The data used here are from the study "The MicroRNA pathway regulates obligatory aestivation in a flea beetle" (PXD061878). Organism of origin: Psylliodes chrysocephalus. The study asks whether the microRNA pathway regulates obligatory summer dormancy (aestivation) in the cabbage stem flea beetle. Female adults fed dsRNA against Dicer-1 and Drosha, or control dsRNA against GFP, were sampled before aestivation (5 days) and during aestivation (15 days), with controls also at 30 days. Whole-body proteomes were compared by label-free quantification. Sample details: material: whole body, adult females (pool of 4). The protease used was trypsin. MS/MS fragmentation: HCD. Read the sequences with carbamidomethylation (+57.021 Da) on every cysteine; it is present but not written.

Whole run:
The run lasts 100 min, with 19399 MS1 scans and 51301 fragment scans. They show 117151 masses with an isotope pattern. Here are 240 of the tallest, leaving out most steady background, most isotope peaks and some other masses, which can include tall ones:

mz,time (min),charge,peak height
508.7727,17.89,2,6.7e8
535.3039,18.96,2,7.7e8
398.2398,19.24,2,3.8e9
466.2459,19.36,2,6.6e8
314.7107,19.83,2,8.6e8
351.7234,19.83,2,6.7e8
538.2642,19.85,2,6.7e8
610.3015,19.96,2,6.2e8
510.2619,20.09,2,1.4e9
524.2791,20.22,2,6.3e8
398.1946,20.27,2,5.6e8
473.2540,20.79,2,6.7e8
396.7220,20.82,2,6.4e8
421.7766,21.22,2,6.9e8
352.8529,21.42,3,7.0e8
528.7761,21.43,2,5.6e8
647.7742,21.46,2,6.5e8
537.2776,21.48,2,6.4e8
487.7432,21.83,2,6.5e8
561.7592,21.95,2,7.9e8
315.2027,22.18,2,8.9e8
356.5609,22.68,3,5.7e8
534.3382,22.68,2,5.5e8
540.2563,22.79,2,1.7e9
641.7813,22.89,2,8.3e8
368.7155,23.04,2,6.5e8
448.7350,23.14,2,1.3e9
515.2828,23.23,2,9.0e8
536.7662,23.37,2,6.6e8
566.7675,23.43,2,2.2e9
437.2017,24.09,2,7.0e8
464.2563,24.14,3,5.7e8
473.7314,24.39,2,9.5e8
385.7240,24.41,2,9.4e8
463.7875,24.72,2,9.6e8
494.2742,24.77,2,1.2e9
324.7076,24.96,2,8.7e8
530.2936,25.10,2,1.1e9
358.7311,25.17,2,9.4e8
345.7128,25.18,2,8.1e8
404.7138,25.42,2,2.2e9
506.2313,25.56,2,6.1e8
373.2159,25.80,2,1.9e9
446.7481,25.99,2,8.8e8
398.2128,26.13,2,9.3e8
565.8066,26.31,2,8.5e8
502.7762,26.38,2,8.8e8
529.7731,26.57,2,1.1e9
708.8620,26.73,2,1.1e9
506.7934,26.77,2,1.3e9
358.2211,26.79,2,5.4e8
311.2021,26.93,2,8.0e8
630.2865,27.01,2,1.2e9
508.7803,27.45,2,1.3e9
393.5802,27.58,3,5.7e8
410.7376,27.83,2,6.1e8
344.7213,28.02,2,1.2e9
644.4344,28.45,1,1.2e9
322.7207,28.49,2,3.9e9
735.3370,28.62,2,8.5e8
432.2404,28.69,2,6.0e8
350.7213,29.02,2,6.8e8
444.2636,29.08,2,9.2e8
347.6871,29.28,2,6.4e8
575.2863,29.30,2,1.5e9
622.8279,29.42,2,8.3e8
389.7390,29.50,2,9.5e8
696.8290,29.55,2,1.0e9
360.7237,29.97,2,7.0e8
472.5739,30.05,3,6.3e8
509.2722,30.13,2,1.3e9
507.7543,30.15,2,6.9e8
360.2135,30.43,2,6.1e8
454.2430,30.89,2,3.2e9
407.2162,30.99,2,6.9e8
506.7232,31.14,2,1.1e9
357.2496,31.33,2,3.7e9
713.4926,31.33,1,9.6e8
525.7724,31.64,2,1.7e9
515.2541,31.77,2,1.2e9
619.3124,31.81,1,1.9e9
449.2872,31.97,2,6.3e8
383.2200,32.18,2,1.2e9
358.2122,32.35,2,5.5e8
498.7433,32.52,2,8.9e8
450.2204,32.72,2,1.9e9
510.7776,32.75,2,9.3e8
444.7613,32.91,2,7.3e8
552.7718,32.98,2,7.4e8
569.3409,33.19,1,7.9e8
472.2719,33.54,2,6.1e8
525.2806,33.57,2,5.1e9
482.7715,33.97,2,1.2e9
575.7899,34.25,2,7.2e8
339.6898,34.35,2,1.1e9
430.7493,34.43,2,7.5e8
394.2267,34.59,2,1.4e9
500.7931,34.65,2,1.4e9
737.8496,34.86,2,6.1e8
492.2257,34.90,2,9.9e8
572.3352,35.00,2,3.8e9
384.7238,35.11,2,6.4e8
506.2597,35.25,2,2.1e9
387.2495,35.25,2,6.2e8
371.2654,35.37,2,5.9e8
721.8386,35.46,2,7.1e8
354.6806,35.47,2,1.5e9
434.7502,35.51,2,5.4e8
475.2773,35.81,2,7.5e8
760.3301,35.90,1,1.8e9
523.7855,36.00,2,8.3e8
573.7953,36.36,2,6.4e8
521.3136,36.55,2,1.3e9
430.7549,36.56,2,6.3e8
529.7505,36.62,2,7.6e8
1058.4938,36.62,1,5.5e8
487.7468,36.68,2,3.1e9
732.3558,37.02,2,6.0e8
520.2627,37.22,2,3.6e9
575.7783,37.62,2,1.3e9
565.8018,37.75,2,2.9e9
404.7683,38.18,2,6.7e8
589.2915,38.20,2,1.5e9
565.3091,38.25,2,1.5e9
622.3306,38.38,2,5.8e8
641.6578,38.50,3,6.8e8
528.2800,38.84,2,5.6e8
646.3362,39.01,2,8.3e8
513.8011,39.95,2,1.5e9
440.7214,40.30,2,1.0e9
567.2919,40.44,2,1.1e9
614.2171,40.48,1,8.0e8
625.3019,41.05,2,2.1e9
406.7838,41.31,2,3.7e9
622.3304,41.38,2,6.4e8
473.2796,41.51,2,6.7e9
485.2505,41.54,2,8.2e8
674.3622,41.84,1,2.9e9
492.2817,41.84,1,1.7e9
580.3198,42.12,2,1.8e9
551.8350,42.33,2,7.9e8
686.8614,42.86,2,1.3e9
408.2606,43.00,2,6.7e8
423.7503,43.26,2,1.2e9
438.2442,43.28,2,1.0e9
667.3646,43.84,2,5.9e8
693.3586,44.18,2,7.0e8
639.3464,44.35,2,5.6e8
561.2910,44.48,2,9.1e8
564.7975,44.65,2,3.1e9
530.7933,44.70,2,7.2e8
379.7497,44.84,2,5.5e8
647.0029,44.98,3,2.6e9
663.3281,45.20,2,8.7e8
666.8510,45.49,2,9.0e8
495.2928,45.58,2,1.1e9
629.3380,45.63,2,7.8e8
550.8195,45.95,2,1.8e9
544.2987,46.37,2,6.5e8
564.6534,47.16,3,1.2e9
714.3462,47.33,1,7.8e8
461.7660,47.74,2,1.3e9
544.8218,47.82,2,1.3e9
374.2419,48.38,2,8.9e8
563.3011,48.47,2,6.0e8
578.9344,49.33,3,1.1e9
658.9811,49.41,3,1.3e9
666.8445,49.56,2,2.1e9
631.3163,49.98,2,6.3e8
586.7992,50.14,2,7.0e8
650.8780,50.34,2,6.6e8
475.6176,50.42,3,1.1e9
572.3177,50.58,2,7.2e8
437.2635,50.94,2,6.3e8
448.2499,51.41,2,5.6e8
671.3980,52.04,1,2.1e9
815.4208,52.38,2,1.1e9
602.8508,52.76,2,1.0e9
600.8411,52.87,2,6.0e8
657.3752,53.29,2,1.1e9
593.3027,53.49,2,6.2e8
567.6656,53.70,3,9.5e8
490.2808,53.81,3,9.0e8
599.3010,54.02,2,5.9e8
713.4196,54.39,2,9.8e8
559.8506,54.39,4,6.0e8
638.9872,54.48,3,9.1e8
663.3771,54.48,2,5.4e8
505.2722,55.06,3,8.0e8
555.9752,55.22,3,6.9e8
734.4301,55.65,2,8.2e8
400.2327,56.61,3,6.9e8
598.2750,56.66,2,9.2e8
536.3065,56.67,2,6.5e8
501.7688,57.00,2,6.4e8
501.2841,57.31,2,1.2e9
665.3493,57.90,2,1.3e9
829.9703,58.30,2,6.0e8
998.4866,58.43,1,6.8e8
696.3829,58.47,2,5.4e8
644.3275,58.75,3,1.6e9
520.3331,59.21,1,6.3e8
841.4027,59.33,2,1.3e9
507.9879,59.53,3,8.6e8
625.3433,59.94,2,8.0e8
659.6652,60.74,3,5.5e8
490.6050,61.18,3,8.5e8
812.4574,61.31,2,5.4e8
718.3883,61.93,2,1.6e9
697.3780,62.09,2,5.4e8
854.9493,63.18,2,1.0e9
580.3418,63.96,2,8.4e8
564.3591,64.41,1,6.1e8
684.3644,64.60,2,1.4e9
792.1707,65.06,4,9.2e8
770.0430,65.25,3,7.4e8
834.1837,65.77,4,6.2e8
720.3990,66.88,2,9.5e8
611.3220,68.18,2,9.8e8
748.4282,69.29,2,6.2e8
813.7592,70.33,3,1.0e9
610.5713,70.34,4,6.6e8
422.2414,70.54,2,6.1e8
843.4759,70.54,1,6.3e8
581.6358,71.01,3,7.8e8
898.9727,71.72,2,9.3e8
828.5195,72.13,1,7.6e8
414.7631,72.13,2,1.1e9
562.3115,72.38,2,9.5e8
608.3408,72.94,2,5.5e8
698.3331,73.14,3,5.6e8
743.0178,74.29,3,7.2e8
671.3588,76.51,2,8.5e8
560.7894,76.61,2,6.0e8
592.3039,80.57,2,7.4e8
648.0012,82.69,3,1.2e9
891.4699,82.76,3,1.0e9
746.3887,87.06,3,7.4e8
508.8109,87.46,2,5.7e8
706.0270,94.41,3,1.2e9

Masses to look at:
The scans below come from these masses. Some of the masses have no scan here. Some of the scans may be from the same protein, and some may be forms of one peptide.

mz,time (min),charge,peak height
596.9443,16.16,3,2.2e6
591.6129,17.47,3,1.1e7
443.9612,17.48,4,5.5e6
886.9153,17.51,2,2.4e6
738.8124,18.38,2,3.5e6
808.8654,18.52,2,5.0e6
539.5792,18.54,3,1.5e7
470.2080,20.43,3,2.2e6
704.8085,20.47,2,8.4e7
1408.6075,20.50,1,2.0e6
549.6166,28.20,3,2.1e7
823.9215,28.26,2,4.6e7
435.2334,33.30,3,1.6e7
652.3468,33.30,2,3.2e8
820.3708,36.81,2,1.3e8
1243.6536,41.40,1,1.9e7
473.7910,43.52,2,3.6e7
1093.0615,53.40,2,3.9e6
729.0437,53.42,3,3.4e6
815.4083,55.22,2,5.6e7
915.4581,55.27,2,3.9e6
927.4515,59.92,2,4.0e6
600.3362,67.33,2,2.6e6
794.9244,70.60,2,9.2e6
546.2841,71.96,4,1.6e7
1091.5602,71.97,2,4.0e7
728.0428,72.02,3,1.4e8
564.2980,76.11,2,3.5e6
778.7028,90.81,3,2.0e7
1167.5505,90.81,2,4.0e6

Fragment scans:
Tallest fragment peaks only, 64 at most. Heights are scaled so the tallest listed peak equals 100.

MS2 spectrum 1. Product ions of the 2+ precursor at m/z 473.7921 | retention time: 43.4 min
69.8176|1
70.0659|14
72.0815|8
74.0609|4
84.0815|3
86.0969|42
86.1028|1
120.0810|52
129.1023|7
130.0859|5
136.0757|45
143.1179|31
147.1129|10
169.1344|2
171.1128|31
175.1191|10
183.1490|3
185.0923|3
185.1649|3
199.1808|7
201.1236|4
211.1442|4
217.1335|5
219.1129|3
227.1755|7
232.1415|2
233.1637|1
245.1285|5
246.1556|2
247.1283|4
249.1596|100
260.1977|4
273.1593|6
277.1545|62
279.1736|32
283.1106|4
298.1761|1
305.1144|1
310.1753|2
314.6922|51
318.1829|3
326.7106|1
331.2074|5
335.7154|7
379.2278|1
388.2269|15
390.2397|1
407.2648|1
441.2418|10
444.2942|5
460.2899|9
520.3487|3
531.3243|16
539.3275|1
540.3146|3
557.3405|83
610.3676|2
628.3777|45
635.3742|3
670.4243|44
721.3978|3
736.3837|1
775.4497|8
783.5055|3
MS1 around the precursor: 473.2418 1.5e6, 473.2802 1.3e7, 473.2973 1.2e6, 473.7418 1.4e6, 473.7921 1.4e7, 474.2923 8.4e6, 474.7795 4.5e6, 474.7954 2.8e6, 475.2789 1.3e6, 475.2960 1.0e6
Best candidate: YILPTLAR
Chance of being right: 99%
Interpreted peaks:
| m/z | ion |
|---|---|
| 70.0659 | Imm-P |
| 74.0609 | Imm-T |
| 86.0969 | Imm-L/I |
| 136.0757 | Imm-Y |
| 175.1191 | y1 |
| 183.1490 | int(LP-CO) |
| 199.1808 | int(IL-CO) |
| 211.1442 | int(LP) |
| 227.1755 | int(IL) |
| 246.1556 | y2 |
| 249.1596 | a2 |
| 277.1545 | b2 |
| 279.1736 | y5(2+) |
| 326.7106 | y6-H2O(2+) |
| 335.7154 | y6(2+) |
| 390.2397 | b3 |
| 460.2899 | y4 |
| 539.3275 | y5-H2O |
| 540.3146 | y5-NH3 |
| 557.3405 | y5 |
| 670.4243 | y6 |
| 783.5055 | y7 |

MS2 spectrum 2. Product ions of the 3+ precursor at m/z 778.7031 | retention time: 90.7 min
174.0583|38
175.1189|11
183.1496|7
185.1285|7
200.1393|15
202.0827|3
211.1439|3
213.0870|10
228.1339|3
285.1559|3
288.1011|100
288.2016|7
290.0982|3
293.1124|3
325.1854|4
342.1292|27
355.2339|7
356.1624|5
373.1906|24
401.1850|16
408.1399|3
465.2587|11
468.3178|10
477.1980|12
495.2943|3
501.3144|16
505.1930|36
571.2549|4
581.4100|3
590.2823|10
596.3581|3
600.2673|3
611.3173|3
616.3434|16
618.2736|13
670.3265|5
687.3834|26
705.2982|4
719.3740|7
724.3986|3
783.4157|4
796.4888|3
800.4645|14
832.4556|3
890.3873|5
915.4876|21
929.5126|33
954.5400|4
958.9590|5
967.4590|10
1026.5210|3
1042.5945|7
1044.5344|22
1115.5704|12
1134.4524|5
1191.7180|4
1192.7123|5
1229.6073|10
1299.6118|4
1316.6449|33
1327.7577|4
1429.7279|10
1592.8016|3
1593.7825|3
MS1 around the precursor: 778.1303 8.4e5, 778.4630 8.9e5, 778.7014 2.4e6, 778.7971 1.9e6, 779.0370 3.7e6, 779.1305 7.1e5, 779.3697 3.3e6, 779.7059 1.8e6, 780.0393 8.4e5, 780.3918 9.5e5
Best candidate: (ac)-MNIPDEYISNAEDLADNVIR
Chance of being right: 99%
Interpreted peaks:
| m/z | ion |
|---|---|
| 174.0583 | b1 |
| 175.1189 | y1 |
| 183.1496 | int(IP-CO) |
| 200.1393 | int(NI-CO) |
| 202.0827 | int(SN) |
| 211.1439 | int(IP) |
| 213.0870 | int(PD) |
| 228.1339 | int(NI) |
| 288.1011 | b2 |
| 288.2016 | y2 |
| 293.1124 | int(EY) |
| 325.1854 | int(NIP) |
| 342.1292 | int(PDE) |
| 373.1906 | a3 |
| 401.1850 | b3 |
| 408.1399 | int(DEY) |
| 501.3144 | y4 |
| 505.1930 | int(PDEY) |
| 616.3434 | y5 |
| 618.2736 | int(PDEYI) |
| 687.3834 | y6 |
| 800.4645 | y7 |
| 915.4876 | y8 |
| 967.4590 | y17(2+) |
| 1026.5210 | y9-H2O |
| 1044.5344 | y9 |
| 1115.5704 | y10 |
| 1229.6073 | y11 |
| 1299.6118 | y12-NH3 |
| 1316.6449 | y12 |
| 1429.7279 | y13 |
| 1592.8016 | y14 |
Likely interfering peptide: ALIGIITNPINAVIPIACEVLK, charge 3, m/z 778.13; its peaks: b2 185.1285, b4 355.2339, b5 468.3178, y6 719.3740, b8 796.4888, y7 832.4556, y8 929.5126, y9 1042.5945

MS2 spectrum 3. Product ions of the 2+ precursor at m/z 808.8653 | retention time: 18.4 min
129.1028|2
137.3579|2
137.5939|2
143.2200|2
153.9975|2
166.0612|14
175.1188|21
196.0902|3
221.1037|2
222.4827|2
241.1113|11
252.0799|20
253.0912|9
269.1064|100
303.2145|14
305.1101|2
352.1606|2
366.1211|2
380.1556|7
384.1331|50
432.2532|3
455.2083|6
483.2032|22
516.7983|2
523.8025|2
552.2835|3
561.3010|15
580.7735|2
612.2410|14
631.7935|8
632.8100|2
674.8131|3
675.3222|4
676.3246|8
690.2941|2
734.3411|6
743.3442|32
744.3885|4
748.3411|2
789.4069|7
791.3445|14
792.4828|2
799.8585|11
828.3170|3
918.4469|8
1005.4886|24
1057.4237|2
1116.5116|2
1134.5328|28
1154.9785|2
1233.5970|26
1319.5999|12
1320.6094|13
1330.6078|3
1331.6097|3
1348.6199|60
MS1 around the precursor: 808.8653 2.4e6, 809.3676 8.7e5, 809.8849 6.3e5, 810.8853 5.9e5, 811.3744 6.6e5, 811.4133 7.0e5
Best candidate: MHDVESELDEEKR
Chance of being right: 99%
Interpreted peaks:
| m/z | ion |
|---|---|
| 175.1188 | y1 |
| 241.1113 | a2 |
| 253.0912 | int(HD) |
| 269.1064 | b2 |
| 303.2145 | y2 |
| 352.1606 | int(HDV) |
| 366.1211 | b3-H2O |
| 384.1331 | b3 |
| 432.2532 | y3 |
| 455.2083 | a4 |
| 483.2032 | b4 |
| 561.3010 | y4 |
| 612.2410 | b5 |
| 674.8131 | y11(2+) |
| 676.3246 | y5 |
| 734.3411 | y12-H2O(2+) |
| 743.3442 | y12(2+) |
| 789.4069 | y6 |
| 799.8585 | parent-H2O(2+) |
| 828.3170 | b7 |
| 918.4469 | y7 |
| 1005.4886 | y8 |
| 1116.5116 | y9-H2O |
| 1134.5328 | y9 |
| 1233.5970 | y10 |
| 1330.6078 | y11-H2O |
| 1331.6097 | y11-NH3 |
| 1348.6199 | y11 |

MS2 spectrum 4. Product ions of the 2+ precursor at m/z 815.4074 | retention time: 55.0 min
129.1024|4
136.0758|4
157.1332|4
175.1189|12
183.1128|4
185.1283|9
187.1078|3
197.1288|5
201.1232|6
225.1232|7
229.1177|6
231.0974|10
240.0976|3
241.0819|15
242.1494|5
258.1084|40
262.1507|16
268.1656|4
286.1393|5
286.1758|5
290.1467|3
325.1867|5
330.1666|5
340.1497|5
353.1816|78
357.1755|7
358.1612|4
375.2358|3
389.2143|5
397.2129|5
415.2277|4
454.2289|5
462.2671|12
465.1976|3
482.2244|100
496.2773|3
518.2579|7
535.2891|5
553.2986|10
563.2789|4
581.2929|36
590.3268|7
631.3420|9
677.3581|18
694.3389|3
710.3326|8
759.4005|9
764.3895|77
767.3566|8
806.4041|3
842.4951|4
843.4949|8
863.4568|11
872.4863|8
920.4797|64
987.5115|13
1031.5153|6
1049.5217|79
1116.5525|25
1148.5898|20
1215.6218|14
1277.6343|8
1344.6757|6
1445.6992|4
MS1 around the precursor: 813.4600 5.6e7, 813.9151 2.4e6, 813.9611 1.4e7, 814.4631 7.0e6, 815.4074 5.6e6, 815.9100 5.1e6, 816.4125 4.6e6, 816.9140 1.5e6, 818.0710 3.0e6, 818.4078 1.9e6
Best candidate: (pyro)-QLQEVEGVSSQSISR
Chance of being right: 99%
Interpreted peaks:
| m/z | ion |
|---|---|
| 175.1189 | y1 |
| 183.1128 | int(SI-H2O) |
| 187.1078 | int(VS) |
| 197.1288 | a2 |
| 201.1232 | int(SI) |
| 225.1232 | b2 |
| 229.1177 | int(EV) |
| 240.0976 | int(QE-H2O) |
| 242.1494 | int(LQ) |
| 258.1084 | int(QE) |
| 262.1507 | y2 |
| 286.1393 | int(VEG) |
| 325.1867 | a3 |
| 340.1497 | int(EVE-H2O) |
| 353.1816 | b3 |
| 357.1755 | int(QEV) |
| 358.1612 | int(EVE) |
| 375.2358 | y3 |
| 454.2289 | a4 |
| 462.2671 | y4 |
| 465.1976 | b4-NH3 |
| 482.2244 | b4 |
| 553.2986 | a5 |
| 563.2789 | b5-H2O |
| 581.2929 | b5 |
| 590.3268 | y5 |
| 677.3581 | y6 |
| 694.3389 | y13-H2O(2+) |
| 710.3326 | b6 |
| 764.3895 | y7 |
| 767.3566 | b7 |
| 806.4041 | parent-H2O(2+) |
| 863.4568 | y8 |
| 920.4797 | y9 |
| 1031.5153 | y10-H2O |
| 1049.5217 | y10 |
| 1148.5898 | y11 |
| 1277.6343 | y12 |

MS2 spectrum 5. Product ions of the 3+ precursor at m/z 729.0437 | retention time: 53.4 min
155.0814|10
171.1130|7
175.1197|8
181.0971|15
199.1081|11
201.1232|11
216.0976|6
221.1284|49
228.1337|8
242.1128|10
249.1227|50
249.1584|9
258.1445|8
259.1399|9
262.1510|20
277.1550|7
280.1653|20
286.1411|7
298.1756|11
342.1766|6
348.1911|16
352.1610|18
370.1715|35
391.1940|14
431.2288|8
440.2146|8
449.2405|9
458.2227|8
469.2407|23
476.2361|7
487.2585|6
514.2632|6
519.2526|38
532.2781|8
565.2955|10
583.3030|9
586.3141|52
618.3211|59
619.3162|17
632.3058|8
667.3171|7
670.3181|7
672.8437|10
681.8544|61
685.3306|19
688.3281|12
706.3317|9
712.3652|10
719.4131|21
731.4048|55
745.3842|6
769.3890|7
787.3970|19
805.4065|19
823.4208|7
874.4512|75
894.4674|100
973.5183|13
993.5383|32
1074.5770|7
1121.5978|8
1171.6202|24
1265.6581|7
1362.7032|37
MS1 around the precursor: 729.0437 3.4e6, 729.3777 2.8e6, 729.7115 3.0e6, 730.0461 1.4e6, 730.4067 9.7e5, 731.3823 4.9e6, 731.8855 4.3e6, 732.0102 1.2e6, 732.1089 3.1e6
Best candidate: TFVTTSSVPGSQVYLVQESR
Chance of being right: 99%
Interpreted peaks:
| m/z | ion |
|---|---|
| 155.0814 | int(PG) |
| 175.1197 | y1 |
| 201.1232 | int(VT) |
| 216.0976 | int(SQ) |
| 221.1284 | a2 |
| 228.1337 | int(QV) |
| 242.1128 | int(PGS) |
| 249.1227 | b2 |
| 249.1584 | int(YL-CO) |
| 262.1510 | y2 |
| 277.1550 | int(YL) |
| 348.1911 | b3 |
| 370.1715 | int(PGSQ) |
| 391.1940 | y3 |
| 431.2288 | b4-H2O |
| 449.2405 | b4 |
| 469.2407 | int(PGSQV) |
| 519.2526 | y4 |
| 532.2781 | b5-H2O |
| 618.3211 | y5 |
| 632.3058 | int(PGSQVY) |
| 672.8437 | y12-H2O(2+) |
| 681.8544 | y12(2+) |
| 731.4048 | y6 |
| 805.4065 | b8-H2O |
| 823.4208 | b8 |
| 894.4674 | y7 |
| 993.5383 | y8 |
| 1121.5978 | y9 |
| 1265.6581 | y11 |
| 1362.7032 | y12 |

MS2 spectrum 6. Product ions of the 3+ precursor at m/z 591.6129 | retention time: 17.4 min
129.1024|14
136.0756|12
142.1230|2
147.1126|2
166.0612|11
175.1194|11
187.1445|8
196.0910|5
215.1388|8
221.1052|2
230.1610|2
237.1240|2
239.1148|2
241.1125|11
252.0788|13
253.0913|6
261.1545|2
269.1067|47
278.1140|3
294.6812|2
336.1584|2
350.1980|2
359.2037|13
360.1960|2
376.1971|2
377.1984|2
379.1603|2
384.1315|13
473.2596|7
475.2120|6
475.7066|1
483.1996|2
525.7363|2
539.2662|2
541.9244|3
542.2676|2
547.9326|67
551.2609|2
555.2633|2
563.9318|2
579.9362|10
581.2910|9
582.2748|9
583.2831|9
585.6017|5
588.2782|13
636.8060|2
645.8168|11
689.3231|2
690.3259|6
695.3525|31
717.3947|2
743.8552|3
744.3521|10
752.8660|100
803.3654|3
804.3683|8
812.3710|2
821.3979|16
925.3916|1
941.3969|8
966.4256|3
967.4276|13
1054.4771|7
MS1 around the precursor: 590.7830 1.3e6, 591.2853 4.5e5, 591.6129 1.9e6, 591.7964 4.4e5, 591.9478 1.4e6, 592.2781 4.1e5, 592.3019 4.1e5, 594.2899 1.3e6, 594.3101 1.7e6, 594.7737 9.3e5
Relative to scan 3, this peptide measures about 156.10 Da heavier. The peaks in common include that scan's b2, b3, b4 and y1. Shifted by that mass, divided by the ion's charge: scan 3's y4 to 717.3947 (y5 here), y11(2+) to 752.8660 (y12(2+) here), y12(2+) to 821.3979 (y13(2+) here).
Best candidate: MHDVESELDEEKRR
Chance of being right: 99%
Interpreted peaks:
| m/z | ion |
|---|---|
| 175.1194 | y1 |
| 230.1610 | y3(2+) |
| 241.1125 | a2 |
| 253.0913 | int(HD) |
| 269.1067 | b2 |
| 294.6812 | y4(2+) |
| 350.1980 | y5-H2O(2+) |
| 359.2037 | y5(2+) |
| 384.1315 | b3 |
| 473.2596 | y7(2+) |
| 483.1996 | b4 |
| 547.9326 | y13(3+) |
| 581.2910 | y9(2+) |
| 585.6017 | parent-H2O(3+) |
| 636.8060 | y10-H2O(2+) |
| 645.8168 | y10(2+) |
| 695.3525 | y11(2+) |
| 717.3947 | y5 |
| 743.8552 | y12-H2O(2+) |
| 744.3521 | y12-NH3(2+) |
| 752.8660 | y12(2+) |
| 821.3979 | y13(2+) |
| 941.3969 | b8 |

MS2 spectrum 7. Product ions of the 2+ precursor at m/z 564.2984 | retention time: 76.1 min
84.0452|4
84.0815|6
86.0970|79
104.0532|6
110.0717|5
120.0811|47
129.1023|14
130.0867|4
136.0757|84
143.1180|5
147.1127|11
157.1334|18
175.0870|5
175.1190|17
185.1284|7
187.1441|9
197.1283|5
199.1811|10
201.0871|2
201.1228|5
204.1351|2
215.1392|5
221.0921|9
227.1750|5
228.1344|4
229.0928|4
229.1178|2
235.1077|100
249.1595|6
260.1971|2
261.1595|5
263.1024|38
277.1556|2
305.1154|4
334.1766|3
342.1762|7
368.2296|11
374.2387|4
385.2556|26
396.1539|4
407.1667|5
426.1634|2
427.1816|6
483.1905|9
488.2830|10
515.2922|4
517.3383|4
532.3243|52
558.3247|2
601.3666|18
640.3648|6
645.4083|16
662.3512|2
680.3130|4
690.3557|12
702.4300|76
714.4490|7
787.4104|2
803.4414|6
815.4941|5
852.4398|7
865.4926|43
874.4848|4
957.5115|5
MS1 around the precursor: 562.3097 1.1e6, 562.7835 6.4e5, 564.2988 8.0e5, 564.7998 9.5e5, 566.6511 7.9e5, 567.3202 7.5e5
Best candidate: DFYGIFPLR
Chance of being right: 99%
Interpreted peaks:
| m/z | ion |
|---|---|
| 86.0970 | Imm-L/I |
| 120.0811 | Imm-F |
| 136.0757 | Imm-Y |
| 175.1190 | y1 |
| 221.0921 | int(YG) |
| 235.1077 | a2 |
| 261.1595 | int(IF) |
| 263.1024 | b2 |
| 334.1766 | int(YGI) |
| 368.2296 | y3-NH3 |
| 385.2556 | y3 |
| 426.1634 | b3 |
| 483.1905 | b4 |
| 515.2922 | y4-NH3 |
| 532.3243 | y4 |
| 645.4083 | y5 |
| 702.4300 | y6 |
| 865.4926 | y7 |

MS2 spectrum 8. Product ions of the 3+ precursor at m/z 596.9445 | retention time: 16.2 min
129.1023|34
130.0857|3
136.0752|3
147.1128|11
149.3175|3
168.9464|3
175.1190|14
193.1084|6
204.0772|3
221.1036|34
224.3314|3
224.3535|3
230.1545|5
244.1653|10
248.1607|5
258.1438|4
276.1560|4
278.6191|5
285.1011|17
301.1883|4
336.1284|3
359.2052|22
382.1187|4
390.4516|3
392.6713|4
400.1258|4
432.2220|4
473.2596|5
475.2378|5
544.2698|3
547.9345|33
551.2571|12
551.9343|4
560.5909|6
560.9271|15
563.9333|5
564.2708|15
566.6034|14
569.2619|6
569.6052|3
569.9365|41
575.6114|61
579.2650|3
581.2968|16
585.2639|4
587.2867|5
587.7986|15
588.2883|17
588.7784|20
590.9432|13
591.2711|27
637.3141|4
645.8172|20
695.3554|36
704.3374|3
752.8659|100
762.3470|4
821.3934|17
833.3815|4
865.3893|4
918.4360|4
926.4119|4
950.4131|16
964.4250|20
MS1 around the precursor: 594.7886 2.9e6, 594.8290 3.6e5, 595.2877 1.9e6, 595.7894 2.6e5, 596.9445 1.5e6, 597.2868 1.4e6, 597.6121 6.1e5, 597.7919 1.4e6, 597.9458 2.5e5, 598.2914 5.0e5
Against scan 6, the neutral mass is about 15.99 Da heavier. Recurring here: that scan's y5(2+), y7(2+), y9(2+), y10(2+), y11(2+), y12(2+), y13(2+) and y13(3+). Shifted by that mass: that scan's b2 to 285.1011, b3 to 400.1258.
Best candidate: M(ox)HDVESELDEEKRR
Chance of being right: 99%
Interpreted peaks:
| m/z | ion |
|---|---|
| 175.1190 | y1 |
| 221.1036 | b2-CH4SO |
| 285.1011 | b2 |
| 336.1284 | b3-CH4SO |
| 359.2052 | y5(2+) |
| 382.1187 | b3-H2O |
| 400.1258 | b3 |
| 473.2596 | y7(2+) |
| 547.9345 | y13(3+) |
| 575.6114 | parent-CH4SO(3+) |
| 581.2968 | y9(2+) |
| 590.9432 | parent-H2O(3+) |
| 591.2711 | parent-NH3(3+) |
| 645.8172 | y10(2+) |
| 695.3554 | y11(2+) |
| 752.8659 | y12(2+) |
| 821.3934 | y13(2+) |

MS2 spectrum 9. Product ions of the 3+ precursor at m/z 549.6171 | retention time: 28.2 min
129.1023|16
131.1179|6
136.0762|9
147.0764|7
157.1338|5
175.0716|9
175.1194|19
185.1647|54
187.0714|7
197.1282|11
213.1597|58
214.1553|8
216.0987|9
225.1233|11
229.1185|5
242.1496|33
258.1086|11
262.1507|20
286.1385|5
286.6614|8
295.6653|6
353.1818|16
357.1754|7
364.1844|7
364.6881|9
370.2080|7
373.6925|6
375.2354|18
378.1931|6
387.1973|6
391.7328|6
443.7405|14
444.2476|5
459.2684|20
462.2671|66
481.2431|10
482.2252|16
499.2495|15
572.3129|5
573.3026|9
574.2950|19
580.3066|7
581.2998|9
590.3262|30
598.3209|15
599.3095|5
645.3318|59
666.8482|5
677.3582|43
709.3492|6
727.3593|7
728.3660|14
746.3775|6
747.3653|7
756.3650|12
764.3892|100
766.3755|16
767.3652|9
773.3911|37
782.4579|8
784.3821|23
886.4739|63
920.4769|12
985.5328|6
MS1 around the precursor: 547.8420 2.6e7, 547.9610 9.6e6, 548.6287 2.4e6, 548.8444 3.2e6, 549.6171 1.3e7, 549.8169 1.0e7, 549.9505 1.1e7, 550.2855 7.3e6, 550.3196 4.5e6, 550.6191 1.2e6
Against scan 4, the neutral mass is about 17.03 Da heavier. Recurring here: scan 4's y1, y2, y3, y4, y5, y6, y7 and y9. Moved by the same mass: that scan's b2 to 242.1496, b3 to 370.2080, b4 to 499.2495, b5 to 598.3209, b6 to 727.3593.
Best candidate: QLQEVEGVSSQSISR
Chance of being right: 99%
Interpreted peaks:
| m/z | ion |
|---|---|
| 147.0764 | int(SS-CO) |
| 175.0716 | int(SS) |
| 175.1194 | y1 |
| 187.0714 | int(EG) |
| 214.1553 | a2 |
| 216.0987 | int(SQ) |
| 225.1233 | b2-NH3 |
| 229.1185 | int(EV) |
| 242.1496 | b2 |
| 258.1086 | int(QE) |
| 262.1507 | y2 |
| 286.1385 | int(VEG) |
| 286.6614 | y5-H2O(2+) |
| 295.6653 | y5(2+) |
| 353.1818 | b3-NH3 |
| 357.1754 | int(QEV) |
| 370.2080 | b3 |
| 373.6925 | y7-H2O(2+) |
| 375.2354 | y3 |
| 462.2671 | y4 |
| 481.2431 | b4-H2O |
| 482.2252 | b4-NH3 |
| 499.2495 | b4 |
| 572.3129 | y5-H2O |
| 573.3026 | y5-NH3 |
| 580.3066 | b5-H2O |
| 581.2998 | b5-NH3 |
| 590.3262 | y5 |
| 598.3209 | b5 |
| 677.3582 | y6 |
| 709.3492 | b6-H2O |
| 727.3593 | b6 |
| 746.3775 | y7-H2O |
| 747.3653 | y7-NH3 |
| 764.3892 | y7 |
| 766.3755 | b7-H2O |
| 767.3652 | b7-NH3 |
| 784.3821 | b7 |
| 920.4769 | y9 |

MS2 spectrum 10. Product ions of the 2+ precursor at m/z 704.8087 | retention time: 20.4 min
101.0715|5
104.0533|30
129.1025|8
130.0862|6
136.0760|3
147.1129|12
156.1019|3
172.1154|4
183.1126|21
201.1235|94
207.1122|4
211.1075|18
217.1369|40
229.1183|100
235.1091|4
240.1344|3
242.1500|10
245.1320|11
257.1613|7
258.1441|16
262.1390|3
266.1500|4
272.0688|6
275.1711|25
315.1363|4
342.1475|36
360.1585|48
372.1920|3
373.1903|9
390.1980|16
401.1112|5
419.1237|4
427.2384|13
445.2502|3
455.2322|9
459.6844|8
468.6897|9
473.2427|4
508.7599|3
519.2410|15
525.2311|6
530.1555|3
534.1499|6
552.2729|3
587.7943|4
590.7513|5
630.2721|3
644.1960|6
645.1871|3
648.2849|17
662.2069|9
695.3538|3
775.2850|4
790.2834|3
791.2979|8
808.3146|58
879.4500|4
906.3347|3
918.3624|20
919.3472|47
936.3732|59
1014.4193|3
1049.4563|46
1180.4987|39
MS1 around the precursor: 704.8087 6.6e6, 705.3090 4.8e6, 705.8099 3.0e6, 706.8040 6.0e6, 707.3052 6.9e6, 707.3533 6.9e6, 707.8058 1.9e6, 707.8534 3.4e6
Best candidate: EVMIQCEEDQK
Chance of being right: 99%
Interpreted peaks:
| m/z | ion |
|---|---|
| 101.0715 | Imm-Q |
| 104.0533 | Imm-M |
| 129.1025 | y1-H2O |
| 130.0862 | y1-NH3 |
| 147.1129 | y1 |
| 201.1235 | a2 |
| 211.1075 | b2-H2O |
| 217.1369 | int(MI-CO) |
| 229.1183 | b2 |
| 242.1500 | int(IQ) |
| 245.1320 | int(MI) |
| 257.1613 | y2-H2O |
| 258.1441 | y2-NH3 |
| 275.1711 | y2 |
| 342.1475 | b3-H2O |
| 360.1585 | b3 |
| 372.1920 | y3-H2O |
| 373.1903 | int(MIQ) |
| 390.1980 | y3 |
| 401.1112 | int(CEE-H2O) |
| 419.1237 | int(CEE) |
| 445.2502 | a4 |
| 455.2322 | b4-H2O |
| 459.6844 | y7-H2O(2+) |
| 468.6897 | y7(2+) |
| 473.2427 | b4 |
| 519.2410 | y4 |
| 525.2311 | y8(2+) |
| 534.1499 | int(CEED) |
| 590.7513 | y9(2+) |
| 630.2721 | y5-H2O |
| 648.2849 | y5 |
| 808.3146 | y6 |
| 918.3624 | y7-H2O |
| 919.3472 | y7-NH3 |
| 936.3732 | y7 |
| 1049.4563 | y8 |
| 1180.4987 | y9 |

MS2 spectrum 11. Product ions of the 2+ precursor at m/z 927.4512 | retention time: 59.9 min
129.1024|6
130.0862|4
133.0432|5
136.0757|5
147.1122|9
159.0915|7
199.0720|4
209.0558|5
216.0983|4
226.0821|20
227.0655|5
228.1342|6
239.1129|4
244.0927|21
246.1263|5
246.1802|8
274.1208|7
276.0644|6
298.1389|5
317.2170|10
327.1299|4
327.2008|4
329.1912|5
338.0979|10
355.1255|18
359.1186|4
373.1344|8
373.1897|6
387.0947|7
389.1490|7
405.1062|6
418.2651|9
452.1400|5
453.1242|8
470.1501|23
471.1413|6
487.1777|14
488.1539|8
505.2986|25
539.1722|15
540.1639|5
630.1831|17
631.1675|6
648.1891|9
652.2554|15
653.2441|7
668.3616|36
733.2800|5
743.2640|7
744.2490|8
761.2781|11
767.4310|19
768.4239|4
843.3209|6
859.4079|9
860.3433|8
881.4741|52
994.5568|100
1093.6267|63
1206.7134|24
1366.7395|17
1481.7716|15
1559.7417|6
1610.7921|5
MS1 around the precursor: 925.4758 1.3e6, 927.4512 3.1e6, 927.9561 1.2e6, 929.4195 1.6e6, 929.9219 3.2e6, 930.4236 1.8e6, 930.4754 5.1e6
Best candidate: ENEDCLVLNVYSTAVK
Chance of being right: 99%
Interpreted peaks:
| m/z | ion |
|---|---|
| 129.1024 | y1-H2O |
| 130.0862 | y1-NH3 |
| 133.0432 | Imm-C(cam) |
| 136.0757 | Imm-Y |
| 147.1122 | y1 |
| 216.0983 | a2 |
| 226.0821 | b2-H2O |
| 227.0655 | b2-NH3 |
| 228.1342 | int(LN) |
| 244.0927 | b2 |
| 246.1263 | int(CL-CO) |
| 246.1802 | y2 |
| 274.1208 | int(CL) |
| 276.0644 | int(DC) |
| 317.2170 | y3 |
| 327.2008 | int(VLN) |
| 355.1255 | b3-H2O |
| 359.1186 | int(NED) |
| 373.1344 | b3 |
| 373.1897 | int(CLV) |
| 387.0947 | int(EDC-H2O) |
| 389.1490 | int(DCL) |
| 405.1062 | int(EDC) |
| 418.2651 | y4 |
| 470.1501 | b4-H2O |
| 471.1413 | b4-NH3 |
| 505.2986 | y5 |
| 630.1831 | b5-H2O |
| 631.1675 | b5-NH3 |
| 648.1891 | b5 |
| 668.3616 | y6 |
| 733.2800 | a6 |
| 743.2640 | b6-H2O |
| 744.2490 | b6-NH3 |
| 761.2781 | b6 |
| 767.4310 | y7 |
| 843.3209 | b7-NH3 |
| 860.3433 | b7 |
| 881.4741 | y8 |
| 994.5568 | y9 |
| 1093.6267 | y10 |
| 1206.7134 | y11 |
| 1366.7395 | y12 |
| 1481.7716 | y13 |
| 1610.7921 | y14 |

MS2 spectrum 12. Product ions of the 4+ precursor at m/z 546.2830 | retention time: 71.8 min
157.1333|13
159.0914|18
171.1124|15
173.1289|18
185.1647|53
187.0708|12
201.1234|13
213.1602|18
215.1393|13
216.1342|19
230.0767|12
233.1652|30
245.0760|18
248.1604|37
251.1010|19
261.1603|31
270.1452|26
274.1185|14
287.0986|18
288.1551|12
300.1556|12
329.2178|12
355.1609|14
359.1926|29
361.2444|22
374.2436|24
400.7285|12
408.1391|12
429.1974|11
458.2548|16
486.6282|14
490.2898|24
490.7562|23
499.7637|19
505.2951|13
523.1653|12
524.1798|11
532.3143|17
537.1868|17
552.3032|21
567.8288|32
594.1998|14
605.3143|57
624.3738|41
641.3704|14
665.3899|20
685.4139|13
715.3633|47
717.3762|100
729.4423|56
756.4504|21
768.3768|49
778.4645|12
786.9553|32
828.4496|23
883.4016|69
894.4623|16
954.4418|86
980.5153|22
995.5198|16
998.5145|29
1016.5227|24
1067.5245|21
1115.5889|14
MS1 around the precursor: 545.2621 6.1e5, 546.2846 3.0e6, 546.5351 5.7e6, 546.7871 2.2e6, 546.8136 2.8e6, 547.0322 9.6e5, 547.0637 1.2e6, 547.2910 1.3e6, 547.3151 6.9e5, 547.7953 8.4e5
Best candidate: SKIEQELSTVIADYDEITK
Chance of being right: 99%
Interpreted peaks:
| m/z | ion |
|---|---|
| 216.1342 | b2 |
| 248.1604 | y2 |
| 270.1452 | int(STV-H2O) |
| 288.1551 | int(STV) |
| 300.1556 | int(IAD) |
| 329.2178 | b3 |
| 361.2444 | y3 |
| 408.1391 | int(YDE) |
| 490.2898 | y4 |
| 499.7637 | b9-H2O(2+) |
| 523.1653 | int(DYDE) |
| 605.3143 | y5 |
| 715.3633 | b6 |
| 768.3768 | y6 |
| 828.4496 | b7 |
| 883.4016 | y7 |
| 954.4418 | y8 |
| 998.5145 | b9-H2O |
| 1016.5227 | b9 |
| 1067.5245 | y9 |
| 1115.5889 | b10 |

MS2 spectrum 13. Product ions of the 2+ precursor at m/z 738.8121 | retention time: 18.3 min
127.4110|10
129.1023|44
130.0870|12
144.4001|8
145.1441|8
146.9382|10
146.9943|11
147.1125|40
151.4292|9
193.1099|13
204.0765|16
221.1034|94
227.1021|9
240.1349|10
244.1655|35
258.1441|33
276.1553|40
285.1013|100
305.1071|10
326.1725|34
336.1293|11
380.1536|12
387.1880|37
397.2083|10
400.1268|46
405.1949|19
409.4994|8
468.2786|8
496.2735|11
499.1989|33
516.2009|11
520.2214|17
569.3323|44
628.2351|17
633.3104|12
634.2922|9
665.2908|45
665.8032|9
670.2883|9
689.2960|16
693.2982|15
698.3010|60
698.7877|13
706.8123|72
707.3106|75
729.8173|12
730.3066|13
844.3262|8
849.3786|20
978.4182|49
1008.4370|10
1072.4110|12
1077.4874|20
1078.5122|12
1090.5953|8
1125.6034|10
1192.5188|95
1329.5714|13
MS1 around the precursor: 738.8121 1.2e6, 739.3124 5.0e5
Compared with scan 8, the neutral mass is about 312.20 Da lighter. Shared peaks include scan 8's b2 and b3. Moved by the same mass, divided by the ion's charge: that scan's y13(2+) to 665.2908 (y11(2+) here).
Best candidate: M(ox)HDVESELDEEK
Chance of being right: 99%
Interpreted peaks:
| m/z | ion |
|---|---|
| 129.1023 | y1-H2O |
| 130.0870 | y1-NH3 |
| 147.1125 | y1 |
| 221.1034 | b2-CH4SO |
| 258.1441 | y2-H2O |
| 276.1553 | y2 |
| 285.1013 | b2 |
| 336.1293 | b3-CH4SO |
| 387.1880 | y3-H2O |
| 400.1268 | b3 |
| 405.1949 | y3 |
| 499.1989 | b4 |
| 520.2214 | y4 |
| 628.2351 | b5 |
| 633.3104 | y5 |
| 665.2908 | y11(2+) |
| 706.8123 | parent-CH4SO(2+) |
| 707.3106 | parent-CH4SO(2+)+i |
| 730.3066 | parent-NH3(2+) |
| 849.3786 | y7 |
| 978.4182 | y8 |
| 1072.4110 | b9 |
| 1077.4874 | y9 |
| 1192.5188 | y10 |
| 1329.5714 | y11 |

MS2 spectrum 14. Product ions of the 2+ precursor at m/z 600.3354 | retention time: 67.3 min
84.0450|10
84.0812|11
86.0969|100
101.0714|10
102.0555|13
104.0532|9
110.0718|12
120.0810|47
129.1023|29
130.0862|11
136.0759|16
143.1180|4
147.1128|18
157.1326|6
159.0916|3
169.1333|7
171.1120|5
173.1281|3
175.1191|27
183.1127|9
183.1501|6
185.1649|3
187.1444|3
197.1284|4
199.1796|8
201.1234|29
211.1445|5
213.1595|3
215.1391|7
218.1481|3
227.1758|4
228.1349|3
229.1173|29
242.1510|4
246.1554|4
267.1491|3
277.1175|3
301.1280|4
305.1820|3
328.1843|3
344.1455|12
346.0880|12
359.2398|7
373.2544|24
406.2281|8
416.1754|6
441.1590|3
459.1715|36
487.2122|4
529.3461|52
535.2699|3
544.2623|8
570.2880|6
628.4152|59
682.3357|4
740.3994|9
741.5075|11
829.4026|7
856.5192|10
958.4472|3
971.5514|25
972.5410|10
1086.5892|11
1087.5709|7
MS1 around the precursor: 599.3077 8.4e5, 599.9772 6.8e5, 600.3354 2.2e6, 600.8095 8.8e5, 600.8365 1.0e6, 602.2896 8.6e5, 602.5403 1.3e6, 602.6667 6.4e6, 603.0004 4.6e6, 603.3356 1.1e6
Best candidate: LDDDIVGLLAR
Chance of being right: 99%
Interpreted peaks:
| m/z | ion |
|---|---|
| 86.0969 | Imm-L/I |
| 143.1180 | int(GL-CO) |
| 171.1120 | int(GL) |
| 175.1191 | y1 |
| 185.1649 | int(IV-CO) |
| 199.1796 | int(LL-CO) |
| 201.1234 | a2 |
| 213.1595 | int(IV) |
| 227.1758 | int(LL) |
| 229.1173 | b2 |
| 246.1554 | y2 |
| 328.1843 | int(DIV) |
| 344.1455 | b3 |
| 346.0880 | int(DDD) |
| 359.2398 | y3 |
| 441.1590 | b4-H2O |
| 459.1715 | b4 |
| 529.3461 | y5 |
| 628.4152 | y6 |
| 856.5192 | y8 |
| 971.5514 | y9 |
| 1086.5892 | y10 |

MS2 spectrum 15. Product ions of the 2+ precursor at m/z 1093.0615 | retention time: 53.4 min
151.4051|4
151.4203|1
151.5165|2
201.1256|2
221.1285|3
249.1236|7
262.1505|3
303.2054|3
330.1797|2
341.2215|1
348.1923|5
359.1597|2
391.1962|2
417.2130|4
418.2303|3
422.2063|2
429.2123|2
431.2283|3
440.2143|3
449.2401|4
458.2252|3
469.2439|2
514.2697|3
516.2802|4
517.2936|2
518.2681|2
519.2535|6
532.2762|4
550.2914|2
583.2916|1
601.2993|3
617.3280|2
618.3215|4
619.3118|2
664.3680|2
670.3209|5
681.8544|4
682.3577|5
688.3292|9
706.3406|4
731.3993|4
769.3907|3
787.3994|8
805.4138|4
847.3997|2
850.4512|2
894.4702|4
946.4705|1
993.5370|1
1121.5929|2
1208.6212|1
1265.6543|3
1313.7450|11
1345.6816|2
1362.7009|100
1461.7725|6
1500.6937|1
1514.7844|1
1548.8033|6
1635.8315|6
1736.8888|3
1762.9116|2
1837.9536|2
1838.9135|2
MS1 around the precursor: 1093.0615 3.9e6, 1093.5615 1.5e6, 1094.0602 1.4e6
The same neutral mass as scan 5, at another charge and at about the same time. Shared peaks include scan 5's y5, y6, y7, y8, y9, y11, y12 and y12(2+).
Best candidate: TFVTTSSVPGSQVYLVQESR
Chance of being right: 99%
Interpreted peaks:
| m/z | ion |
|---|---|
| 201.1256 | int(VT) |
| 221.1285 | a2 |
| 249.1236 | b2 |
| 262.1505 | y2 |
| 330.1797 | b3-H2O |
| 341.2215 | int(LVQ) |
| 348.1923 | b3 |
| 391.1962 | y3 |
| 431.2283 | b4-H2O |
| 449.2401 | b4 |
| 469.2439 | int(PGSQV) |
| 519.2535 | y4 |
| 532.2762 | b5-H2O |
| 550.2914 | b5 |
| 601.2993 | y5-NH3 |
| 618.3215 | y5 |
| 619.3118 | b6-H2O |
| 681.8544 | y12(2+) |
| 682.3577 | y12(2+)+i |
| 706.3406 | b7-H2O |
| 731.3993 | y6 |
| 805.4138 | b8-H2O |
| 894.4702 | y7 |
| 993.5370 | y8 |
| 1121.5929 | y9 |
| 1208.6212 | y10 |
| 1265.6543 | y11 |
| 1345.6816 | y12-NH3 |
| 1362.7009 | y12 |
| 1461.7725 | y13 |
| 1548.8033 | y14 |
| 1635.8315 | y15 |
| 1736.8888 | y16 |

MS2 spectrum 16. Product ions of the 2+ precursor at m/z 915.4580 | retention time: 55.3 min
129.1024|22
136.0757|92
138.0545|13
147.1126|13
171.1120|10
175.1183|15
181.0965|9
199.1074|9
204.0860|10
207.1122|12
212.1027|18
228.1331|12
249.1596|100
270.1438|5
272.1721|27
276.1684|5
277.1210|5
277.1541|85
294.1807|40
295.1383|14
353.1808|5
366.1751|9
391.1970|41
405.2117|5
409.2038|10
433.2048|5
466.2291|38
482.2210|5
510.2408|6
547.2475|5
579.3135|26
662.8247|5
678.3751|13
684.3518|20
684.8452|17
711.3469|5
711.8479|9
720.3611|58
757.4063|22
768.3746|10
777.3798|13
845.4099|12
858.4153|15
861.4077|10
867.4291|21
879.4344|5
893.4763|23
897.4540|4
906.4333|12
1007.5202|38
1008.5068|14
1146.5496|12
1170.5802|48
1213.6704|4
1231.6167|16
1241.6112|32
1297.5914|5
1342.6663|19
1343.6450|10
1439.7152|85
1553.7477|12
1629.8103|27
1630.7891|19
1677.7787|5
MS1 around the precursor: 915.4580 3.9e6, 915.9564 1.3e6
Best candidate: YLNPTAYNSQVLGDFK
Chance of being right: 99%
Interpreted peaks:
| m/z | ion |
|---|---|
| 129.1024 | y1-H2O |
| 136.0757 | Imm-Y |
| 147.1126 | y1 |
| 171.1120 | int(LG) |
| 181.0965 | int(PT-H2O) |
| 199.1074 | int(PT) |
| 212.1027 | int(NP) |
| 228.1331 | int(LN) |
| 249.1596 | a2 |
| 270.1438 | int(PTA) |
| 276.1684 | y2-H2O |
| 277.1541 | b2 |
| 294.1807 | y2 |
| 391.1970 | b3 |
| 409.2038 | y3 |
| 433.2048 | int(PTAY) |
| 466.2291 | y4 |
| 547.2475 | int(PTAYN) |
| 579.3135 | y5 |
| 662.8247 | y12-H2O(2+) |
| 678.3751 | y6 |
| 711.3469 | y13-H2O(2+) |
| 711.8479 | y13-NH3(2+) |
| 720.3611 | y13(2+) |
| 768.3746 | y14-H2O(2+) |
| 777.3798 | y14(2+) |
| 893.4763 | y8 |
| 1007.5202 | y9 |
| 1170.5802 | y10 |
| 1241.6112 | y11 |
| 1342.6663 | y12 |
| 1439.7152 | y13 |
| 1553.7477 | y14 |

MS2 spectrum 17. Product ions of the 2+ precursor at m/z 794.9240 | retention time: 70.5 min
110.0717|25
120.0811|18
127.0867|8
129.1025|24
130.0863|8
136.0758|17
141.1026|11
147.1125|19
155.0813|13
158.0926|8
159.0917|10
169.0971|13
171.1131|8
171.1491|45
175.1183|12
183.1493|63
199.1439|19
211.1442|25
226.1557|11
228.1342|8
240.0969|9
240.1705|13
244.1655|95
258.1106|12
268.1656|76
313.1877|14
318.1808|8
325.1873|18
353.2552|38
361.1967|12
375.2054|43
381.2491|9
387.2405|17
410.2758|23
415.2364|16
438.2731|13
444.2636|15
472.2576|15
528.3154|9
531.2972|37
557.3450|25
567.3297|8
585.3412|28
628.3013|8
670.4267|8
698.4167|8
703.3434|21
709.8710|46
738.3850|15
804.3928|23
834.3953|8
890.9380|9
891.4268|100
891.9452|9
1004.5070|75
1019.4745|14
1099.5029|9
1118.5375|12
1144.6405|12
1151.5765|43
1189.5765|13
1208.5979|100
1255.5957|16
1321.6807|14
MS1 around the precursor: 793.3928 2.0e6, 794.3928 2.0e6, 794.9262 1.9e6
Best candidate: LGPLGFLSTGDGVMPK
Chance of being right: 99%
Interpreted peaks:
| m/z | ion |
|---|---|
| 120.0811 | Imm-F |
| 127.0867 | int(GP-CO) |
| 129.1025 | y1-H2O |
| 130.0863 | y1-NH3 |
| 147.1125 | y1 |
| 155.0813 | int(GP) |
| 171.1131 | b2 |
| 183.1493 | int(PL-CO) |
| 211.1442 | int(PL) |
| 226.1557 | y2-H2O |
| 240.1705 | a3 |
| 244.1655 | y2 |
| 268.1656 | b3 |
| 318.1808 | int(LGF) |
| 325.1873 | int(GPLG) |
| 353.2552 | a4 |
| 375.2054 | y3 |
| 381.2491 | b4 |
| 410.2758 | a5 |
| 415.2364 | int(PLGF) |
| 438.2731 | b5 |
| 528.3154 | int(PLGFL) |
| 531.2972 | y5 |
| 557.3450 | a6 |
| 567.3297 | b6-H2O |
| 585.3412 | b6 |
| 670.4267 | a7 |
| 698.4167 | b7 |
| 703.3434 | y7 |
| 709.8710 | y14(2+) |
| 738.3850 | y15(2+) |
| 804.3928 | y8 |
| 891.4268 | y9 |
| 1004.5070 | y10 |
| 1151.5765 | y11 |
| 1208.5979 | y12 |
| 1321.6807 | y13 |

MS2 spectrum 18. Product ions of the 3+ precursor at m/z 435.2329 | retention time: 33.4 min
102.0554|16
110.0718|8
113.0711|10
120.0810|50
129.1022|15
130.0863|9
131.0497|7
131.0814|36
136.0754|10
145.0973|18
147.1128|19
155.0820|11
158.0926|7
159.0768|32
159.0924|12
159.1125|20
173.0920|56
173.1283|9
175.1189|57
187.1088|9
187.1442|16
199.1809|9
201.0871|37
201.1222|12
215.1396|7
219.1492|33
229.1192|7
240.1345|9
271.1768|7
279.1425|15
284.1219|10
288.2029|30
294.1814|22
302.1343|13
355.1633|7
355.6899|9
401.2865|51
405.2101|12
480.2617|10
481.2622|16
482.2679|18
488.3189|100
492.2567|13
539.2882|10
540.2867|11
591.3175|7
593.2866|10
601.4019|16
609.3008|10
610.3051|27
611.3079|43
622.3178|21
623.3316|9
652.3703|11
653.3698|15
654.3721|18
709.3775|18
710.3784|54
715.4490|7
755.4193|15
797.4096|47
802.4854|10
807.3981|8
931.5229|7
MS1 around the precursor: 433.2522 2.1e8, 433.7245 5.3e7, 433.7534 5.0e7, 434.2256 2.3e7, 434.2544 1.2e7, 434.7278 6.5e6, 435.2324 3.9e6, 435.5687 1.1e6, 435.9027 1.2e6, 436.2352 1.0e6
Best candidate: AETAESNLSLIR
Chance of being right: 99%
Interpreted peaks:
| m/z | ion |
|---|---|
| 102.0554 | Imm-E |
| 158.0926 | y1-NH3 |
| 173.0920 | a2 |
| 175.1189 | y1 |
| 201.0871 | b2 |
| 271.1768 | y2-NH3 |
| 284.1219 | b3-H2O |
| 288.2029 | y2 |
| 302.1343 | b3 |
| 355.1633 | b4-H2O |
| 401.2865 | y3 |
| 488.3189 | y4 |
| 601.4019 | y5 |
| 715.4490 | y6 |
| 802.4854 | y7 |
| 931.5229 | y8 |

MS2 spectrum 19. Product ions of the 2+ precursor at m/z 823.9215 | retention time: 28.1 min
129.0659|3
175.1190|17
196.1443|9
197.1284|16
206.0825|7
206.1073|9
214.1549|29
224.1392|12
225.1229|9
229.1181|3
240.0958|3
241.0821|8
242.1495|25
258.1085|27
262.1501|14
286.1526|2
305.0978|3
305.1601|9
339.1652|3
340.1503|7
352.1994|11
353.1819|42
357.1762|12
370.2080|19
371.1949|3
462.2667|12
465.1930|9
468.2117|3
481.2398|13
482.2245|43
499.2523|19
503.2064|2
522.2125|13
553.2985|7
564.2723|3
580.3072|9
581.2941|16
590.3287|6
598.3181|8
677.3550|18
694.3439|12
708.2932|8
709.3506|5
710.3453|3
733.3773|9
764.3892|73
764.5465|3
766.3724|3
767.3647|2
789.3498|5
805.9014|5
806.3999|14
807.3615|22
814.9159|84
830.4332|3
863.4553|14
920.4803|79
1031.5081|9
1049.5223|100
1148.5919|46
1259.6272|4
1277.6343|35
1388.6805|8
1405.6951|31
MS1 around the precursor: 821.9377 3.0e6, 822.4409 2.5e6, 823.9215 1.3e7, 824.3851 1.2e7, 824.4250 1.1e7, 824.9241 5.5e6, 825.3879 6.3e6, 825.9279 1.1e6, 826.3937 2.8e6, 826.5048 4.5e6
The same neutral mass as scan 9, in a different charge state and at about the same time. Recurring here: scan 9's b5, y1, y2, y4, y5, y6, y7 and y9.
Best candidate: QLQEVEGVSSQSISR
Chance of being right: 99%
Interpreted peaks:
| m/z | ion |
|---|---|
| 175.1190 | y1 |
| 214.1549 | a2 |
| 224.1392 | b2-H2O |
| 225.1229 | b2-NH3 |
| 229.1181 | int(EV) |
| 240.0958 | int(QE-H2O) |
| 242.1495 | b2 |
| 258.1085 | int(QE) |
| 262.1501 | y2 |
| 339.1652 | int(QEV-H2O) |
| 352.1994 | b3-H2O |
| 353.1819 | b3-NH3 |
| 357.1762 | int(QEV) |
| 370.2080 | b3 |
| 371.1949 | int(LQE) |
| 462.2667 | y4 |
| 481.2398 | b4-H2O |
| 482.2245 | b4-NH3 |
| 499.2523 | b4 |
| 580.3072 | b5-H2O |
| 581.2941 | b5-NH3 |
| 590.3287 | y5 |
| 598.3181 | b5 |
| 677.3550 | y6 |
| 694.3439 | y13-H2O(2+) |
| 709.3506 | b6-H2O |
| 764.3892 | y7 |
| 766.3724 | b7-H2O |
| 767.3647 | b7-NH3 |
| 814.9159 | parent-H2O(2+) |
| 863.4553 | y8 |
| 920.4803 | y9 |
| 1031.5081 | y10-H2O |
| 1049.5223 | y10 |
| 1148.5919 | y11 |
| 1259.6272 | y12-H2O |
| 1277.6343 | y12 |
| 1405.6951 | y13 |

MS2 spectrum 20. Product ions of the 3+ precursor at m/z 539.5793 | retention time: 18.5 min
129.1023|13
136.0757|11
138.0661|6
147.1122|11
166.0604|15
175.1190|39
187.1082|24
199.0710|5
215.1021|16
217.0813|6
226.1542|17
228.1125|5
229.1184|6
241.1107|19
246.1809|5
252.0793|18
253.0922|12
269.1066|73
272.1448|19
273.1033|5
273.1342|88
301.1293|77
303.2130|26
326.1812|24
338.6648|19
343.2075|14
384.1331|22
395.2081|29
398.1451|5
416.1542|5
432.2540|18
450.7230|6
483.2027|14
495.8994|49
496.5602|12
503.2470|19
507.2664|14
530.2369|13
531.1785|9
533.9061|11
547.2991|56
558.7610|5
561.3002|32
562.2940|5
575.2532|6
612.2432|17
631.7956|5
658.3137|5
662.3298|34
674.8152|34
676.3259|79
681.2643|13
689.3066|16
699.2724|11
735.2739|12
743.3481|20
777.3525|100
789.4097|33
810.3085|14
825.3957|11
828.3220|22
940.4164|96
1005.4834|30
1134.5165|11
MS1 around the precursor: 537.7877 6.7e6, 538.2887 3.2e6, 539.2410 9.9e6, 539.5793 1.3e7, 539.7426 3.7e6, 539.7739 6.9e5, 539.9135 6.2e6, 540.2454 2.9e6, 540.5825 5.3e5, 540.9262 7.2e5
Same neutral mass as scan 3, at another charge and at about the same time. The peaks in common include that scan's y3, y4, y5, y6, y8, y9, y11(2+) and y12(2+).
Best candidate: MHDVESELDEEKR
Chance of being right: 99%
Interpreted peaks:
| m/z | ion |
|---|---|
| 175.1190 | y1 |
| 187.1082 | int(DV-CO) |
| 199.0710 | int(ES-H2O) |
| 215.1021 | int(DV) |
| 217.0813 | int(ES) |
| 229.1184 | int(VE) |
| 241.1107 | a2 |
| 253.0922 | int(HD) |
| 269.1066 | b2 |
| 272.1448 | y4-H2O(2+) |
| 303.2130 | y2 |
| 338.6648 | y5(2+) |
| 384.1331 | b3 |
| 395.2081 | y6(2+) |
| 432.2540 | y3 |
| 450.7230 | y7-H2O(2+) |
| 483.2027 | b4 |
| 495.8994 | y12(3+) |
| 503.2470 | y8(2+) |
| 533.9061 | parent-NH3(3+) |
| 558.7610 | y9-H2O(2+) |
| 561.3002 | y4 |
| 612.2432 | b5 |
| 658.3137 | y5-H2O |
| 674.8152 | y11(2+) |
| 676.3259 | y5 |
| 681.2643 | b6-H2O |
| 699.2724 | b6 |
| 743.3481 | y12(2+) |
| 789.4097 | y6 |
| 810.3085 | b7-H2O |
| 828.3220 | b7 |
| 1005.4834 | y8 |
| 1134.5165 | y9 |
Likely interfering peptide: HYDDGFPAR, charge 2, m/z 539.24; its peaks: b2 301.1293, y3 343.2075, b3 416.1542, y5 547.2991, y6 662.3298, b6 735.2739, y7 777.3525, y8 940.4164

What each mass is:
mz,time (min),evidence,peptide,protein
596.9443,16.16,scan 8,M(ox)HDVESELDEEKRR,Paramyosin (A0A9P0GES1)
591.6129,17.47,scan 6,MHDVESELDEEKRR,Paramyosin (A0A9P0GES1)
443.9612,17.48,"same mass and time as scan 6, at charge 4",MHDVESELDEEKRR,Paramyosin (A0A9P0GES1)
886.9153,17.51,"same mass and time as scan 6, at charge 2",MHDVESELDEEKRR,Paramyosin (A0A9P0GES1)
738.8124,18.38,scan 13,M(ox)HDVESELDEEK,Paramyosin (A0A9P0GES1)
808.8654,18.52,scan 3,MHDVESELDEEKR,Paramyosin (A0A9P0GES1)
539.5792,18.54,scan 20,MHDVESELDEEKR,Paramyosin (A0A9P0GES1)
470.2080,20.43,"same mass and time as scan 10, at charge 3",EVMIQCEEDQK,Paramyosin (A0A9P0GES1)
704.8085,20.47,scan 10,EVMIQCEEDQK,Paramyosin (A0A9P0GES1)
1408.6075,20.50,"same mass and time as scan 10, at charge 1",EVMIQCEEDQK,Paramyosin (A0A9P0GES1)
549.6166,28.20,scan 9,QLQEVEGVSSQSISR,Paramyosin (A0A9P0GES1)
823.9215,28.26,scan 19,QLQEVEGVSSQSISR,Paramyosin (A0A9P0GES1)
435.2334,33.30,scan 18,AETAESNLSLIR,Paramyosin (A0A9P0GES1)
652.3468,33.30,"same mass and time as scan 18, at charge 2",AETAESNLSLIR,Paramyosin (A0A9P0GES1)
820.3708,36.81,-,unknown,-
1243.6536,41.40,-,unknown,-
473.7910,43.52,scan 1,YILPTLAR,Cargo transport protein erv29 (A0A9P0CET8)
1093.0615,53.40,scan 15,TFVTTSSVPGSQVYLVQESR,Paramyosin (A0A9P0GES1)
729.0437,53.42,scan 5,TFVTTSSVPGSQVYLVQESR,Paramyosin (A0A9P0GES1)
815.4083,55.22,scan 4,(pyro)-QLQEVEGVSSQSISR,Paramyosin (A0A9P0GES1)
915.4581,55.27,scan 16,YLNPTAYNSQVLGDFK,Carboxylesterase type B domain-containing protein (A0A9P0DAW3)
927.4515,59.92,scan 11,ENEDCLVLNVYSTAVK,Carboxylesterase type B domain-containing protein (A0A9P0DAW3)
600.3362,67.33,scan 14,LDDDIVGLLAR,DNA topoisomerase 2 (A0A9P0D6H2)
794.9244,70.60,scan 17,LGPLGFLSTGDGVMPK,Carboxylesterase type B domain-containing protein (A0A9P0DAW3)
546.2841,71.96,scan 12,SKIEQELSTVIADYDEITK,Paramyosin (A0A9P0GES1)
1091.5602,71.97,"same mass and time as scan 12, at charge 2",SKIEQELSTVIADYDEITK,Paramyosin (A0A9P0GES1)
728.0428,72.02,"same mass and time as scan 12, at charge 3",SKIEQELSTVIADYDEITK,Paramyosin (A0A9P0GES1)
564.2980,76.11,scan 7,DFYGIFPLR,DNA topoisomerase 2 (A0A9P0D6H2)
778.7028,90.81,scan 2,(ac)-MNIPDEYISNAEDLADNVIR,Cargo transport protein erv29 (A0A9P0CET8)
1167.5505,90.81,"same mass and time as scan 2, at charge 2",(ac)-MNIPDEYISNAEDLADNVIR,Cargo transport protein erv29 (A0A9P0CET8)

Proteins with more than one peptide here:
- Scans 1 and 2: 2 peptides of Cargo transport protein erv29 (PSYICH_LOCUS2232, A0A9P0CET8). These scans cover residues 1-20 and 24-31 of its 270 residues.
- Scans 3, 4, 5, 6, 8, 9, 10, 12, 13, 15, 18, 19 and 20: 8 peptides of Paramyosin (PSYICH_LOCUS13448, A0A9P0GES1). These scans cover residues 657-675, 748-761, 778-788, 810-824, 839-850 and 855-874 of its 878 residues.
- Scans 7 and 14: 2 peptides of DNA topoisomerase 2 (PSYICH_LOCUS13073, A0A9P0D6H2). These scans cover residues 243-253 and 490-498 of its 1766 residues.
- Scans 11, 16 and 17: 3 peptides of Carboxylesterase type B domain-containing protein (PSYICH_LOCUS14334, A0A9P0DAW3). These scans cover residues 123-138, 186-201 and 526-541 of its 586 residues.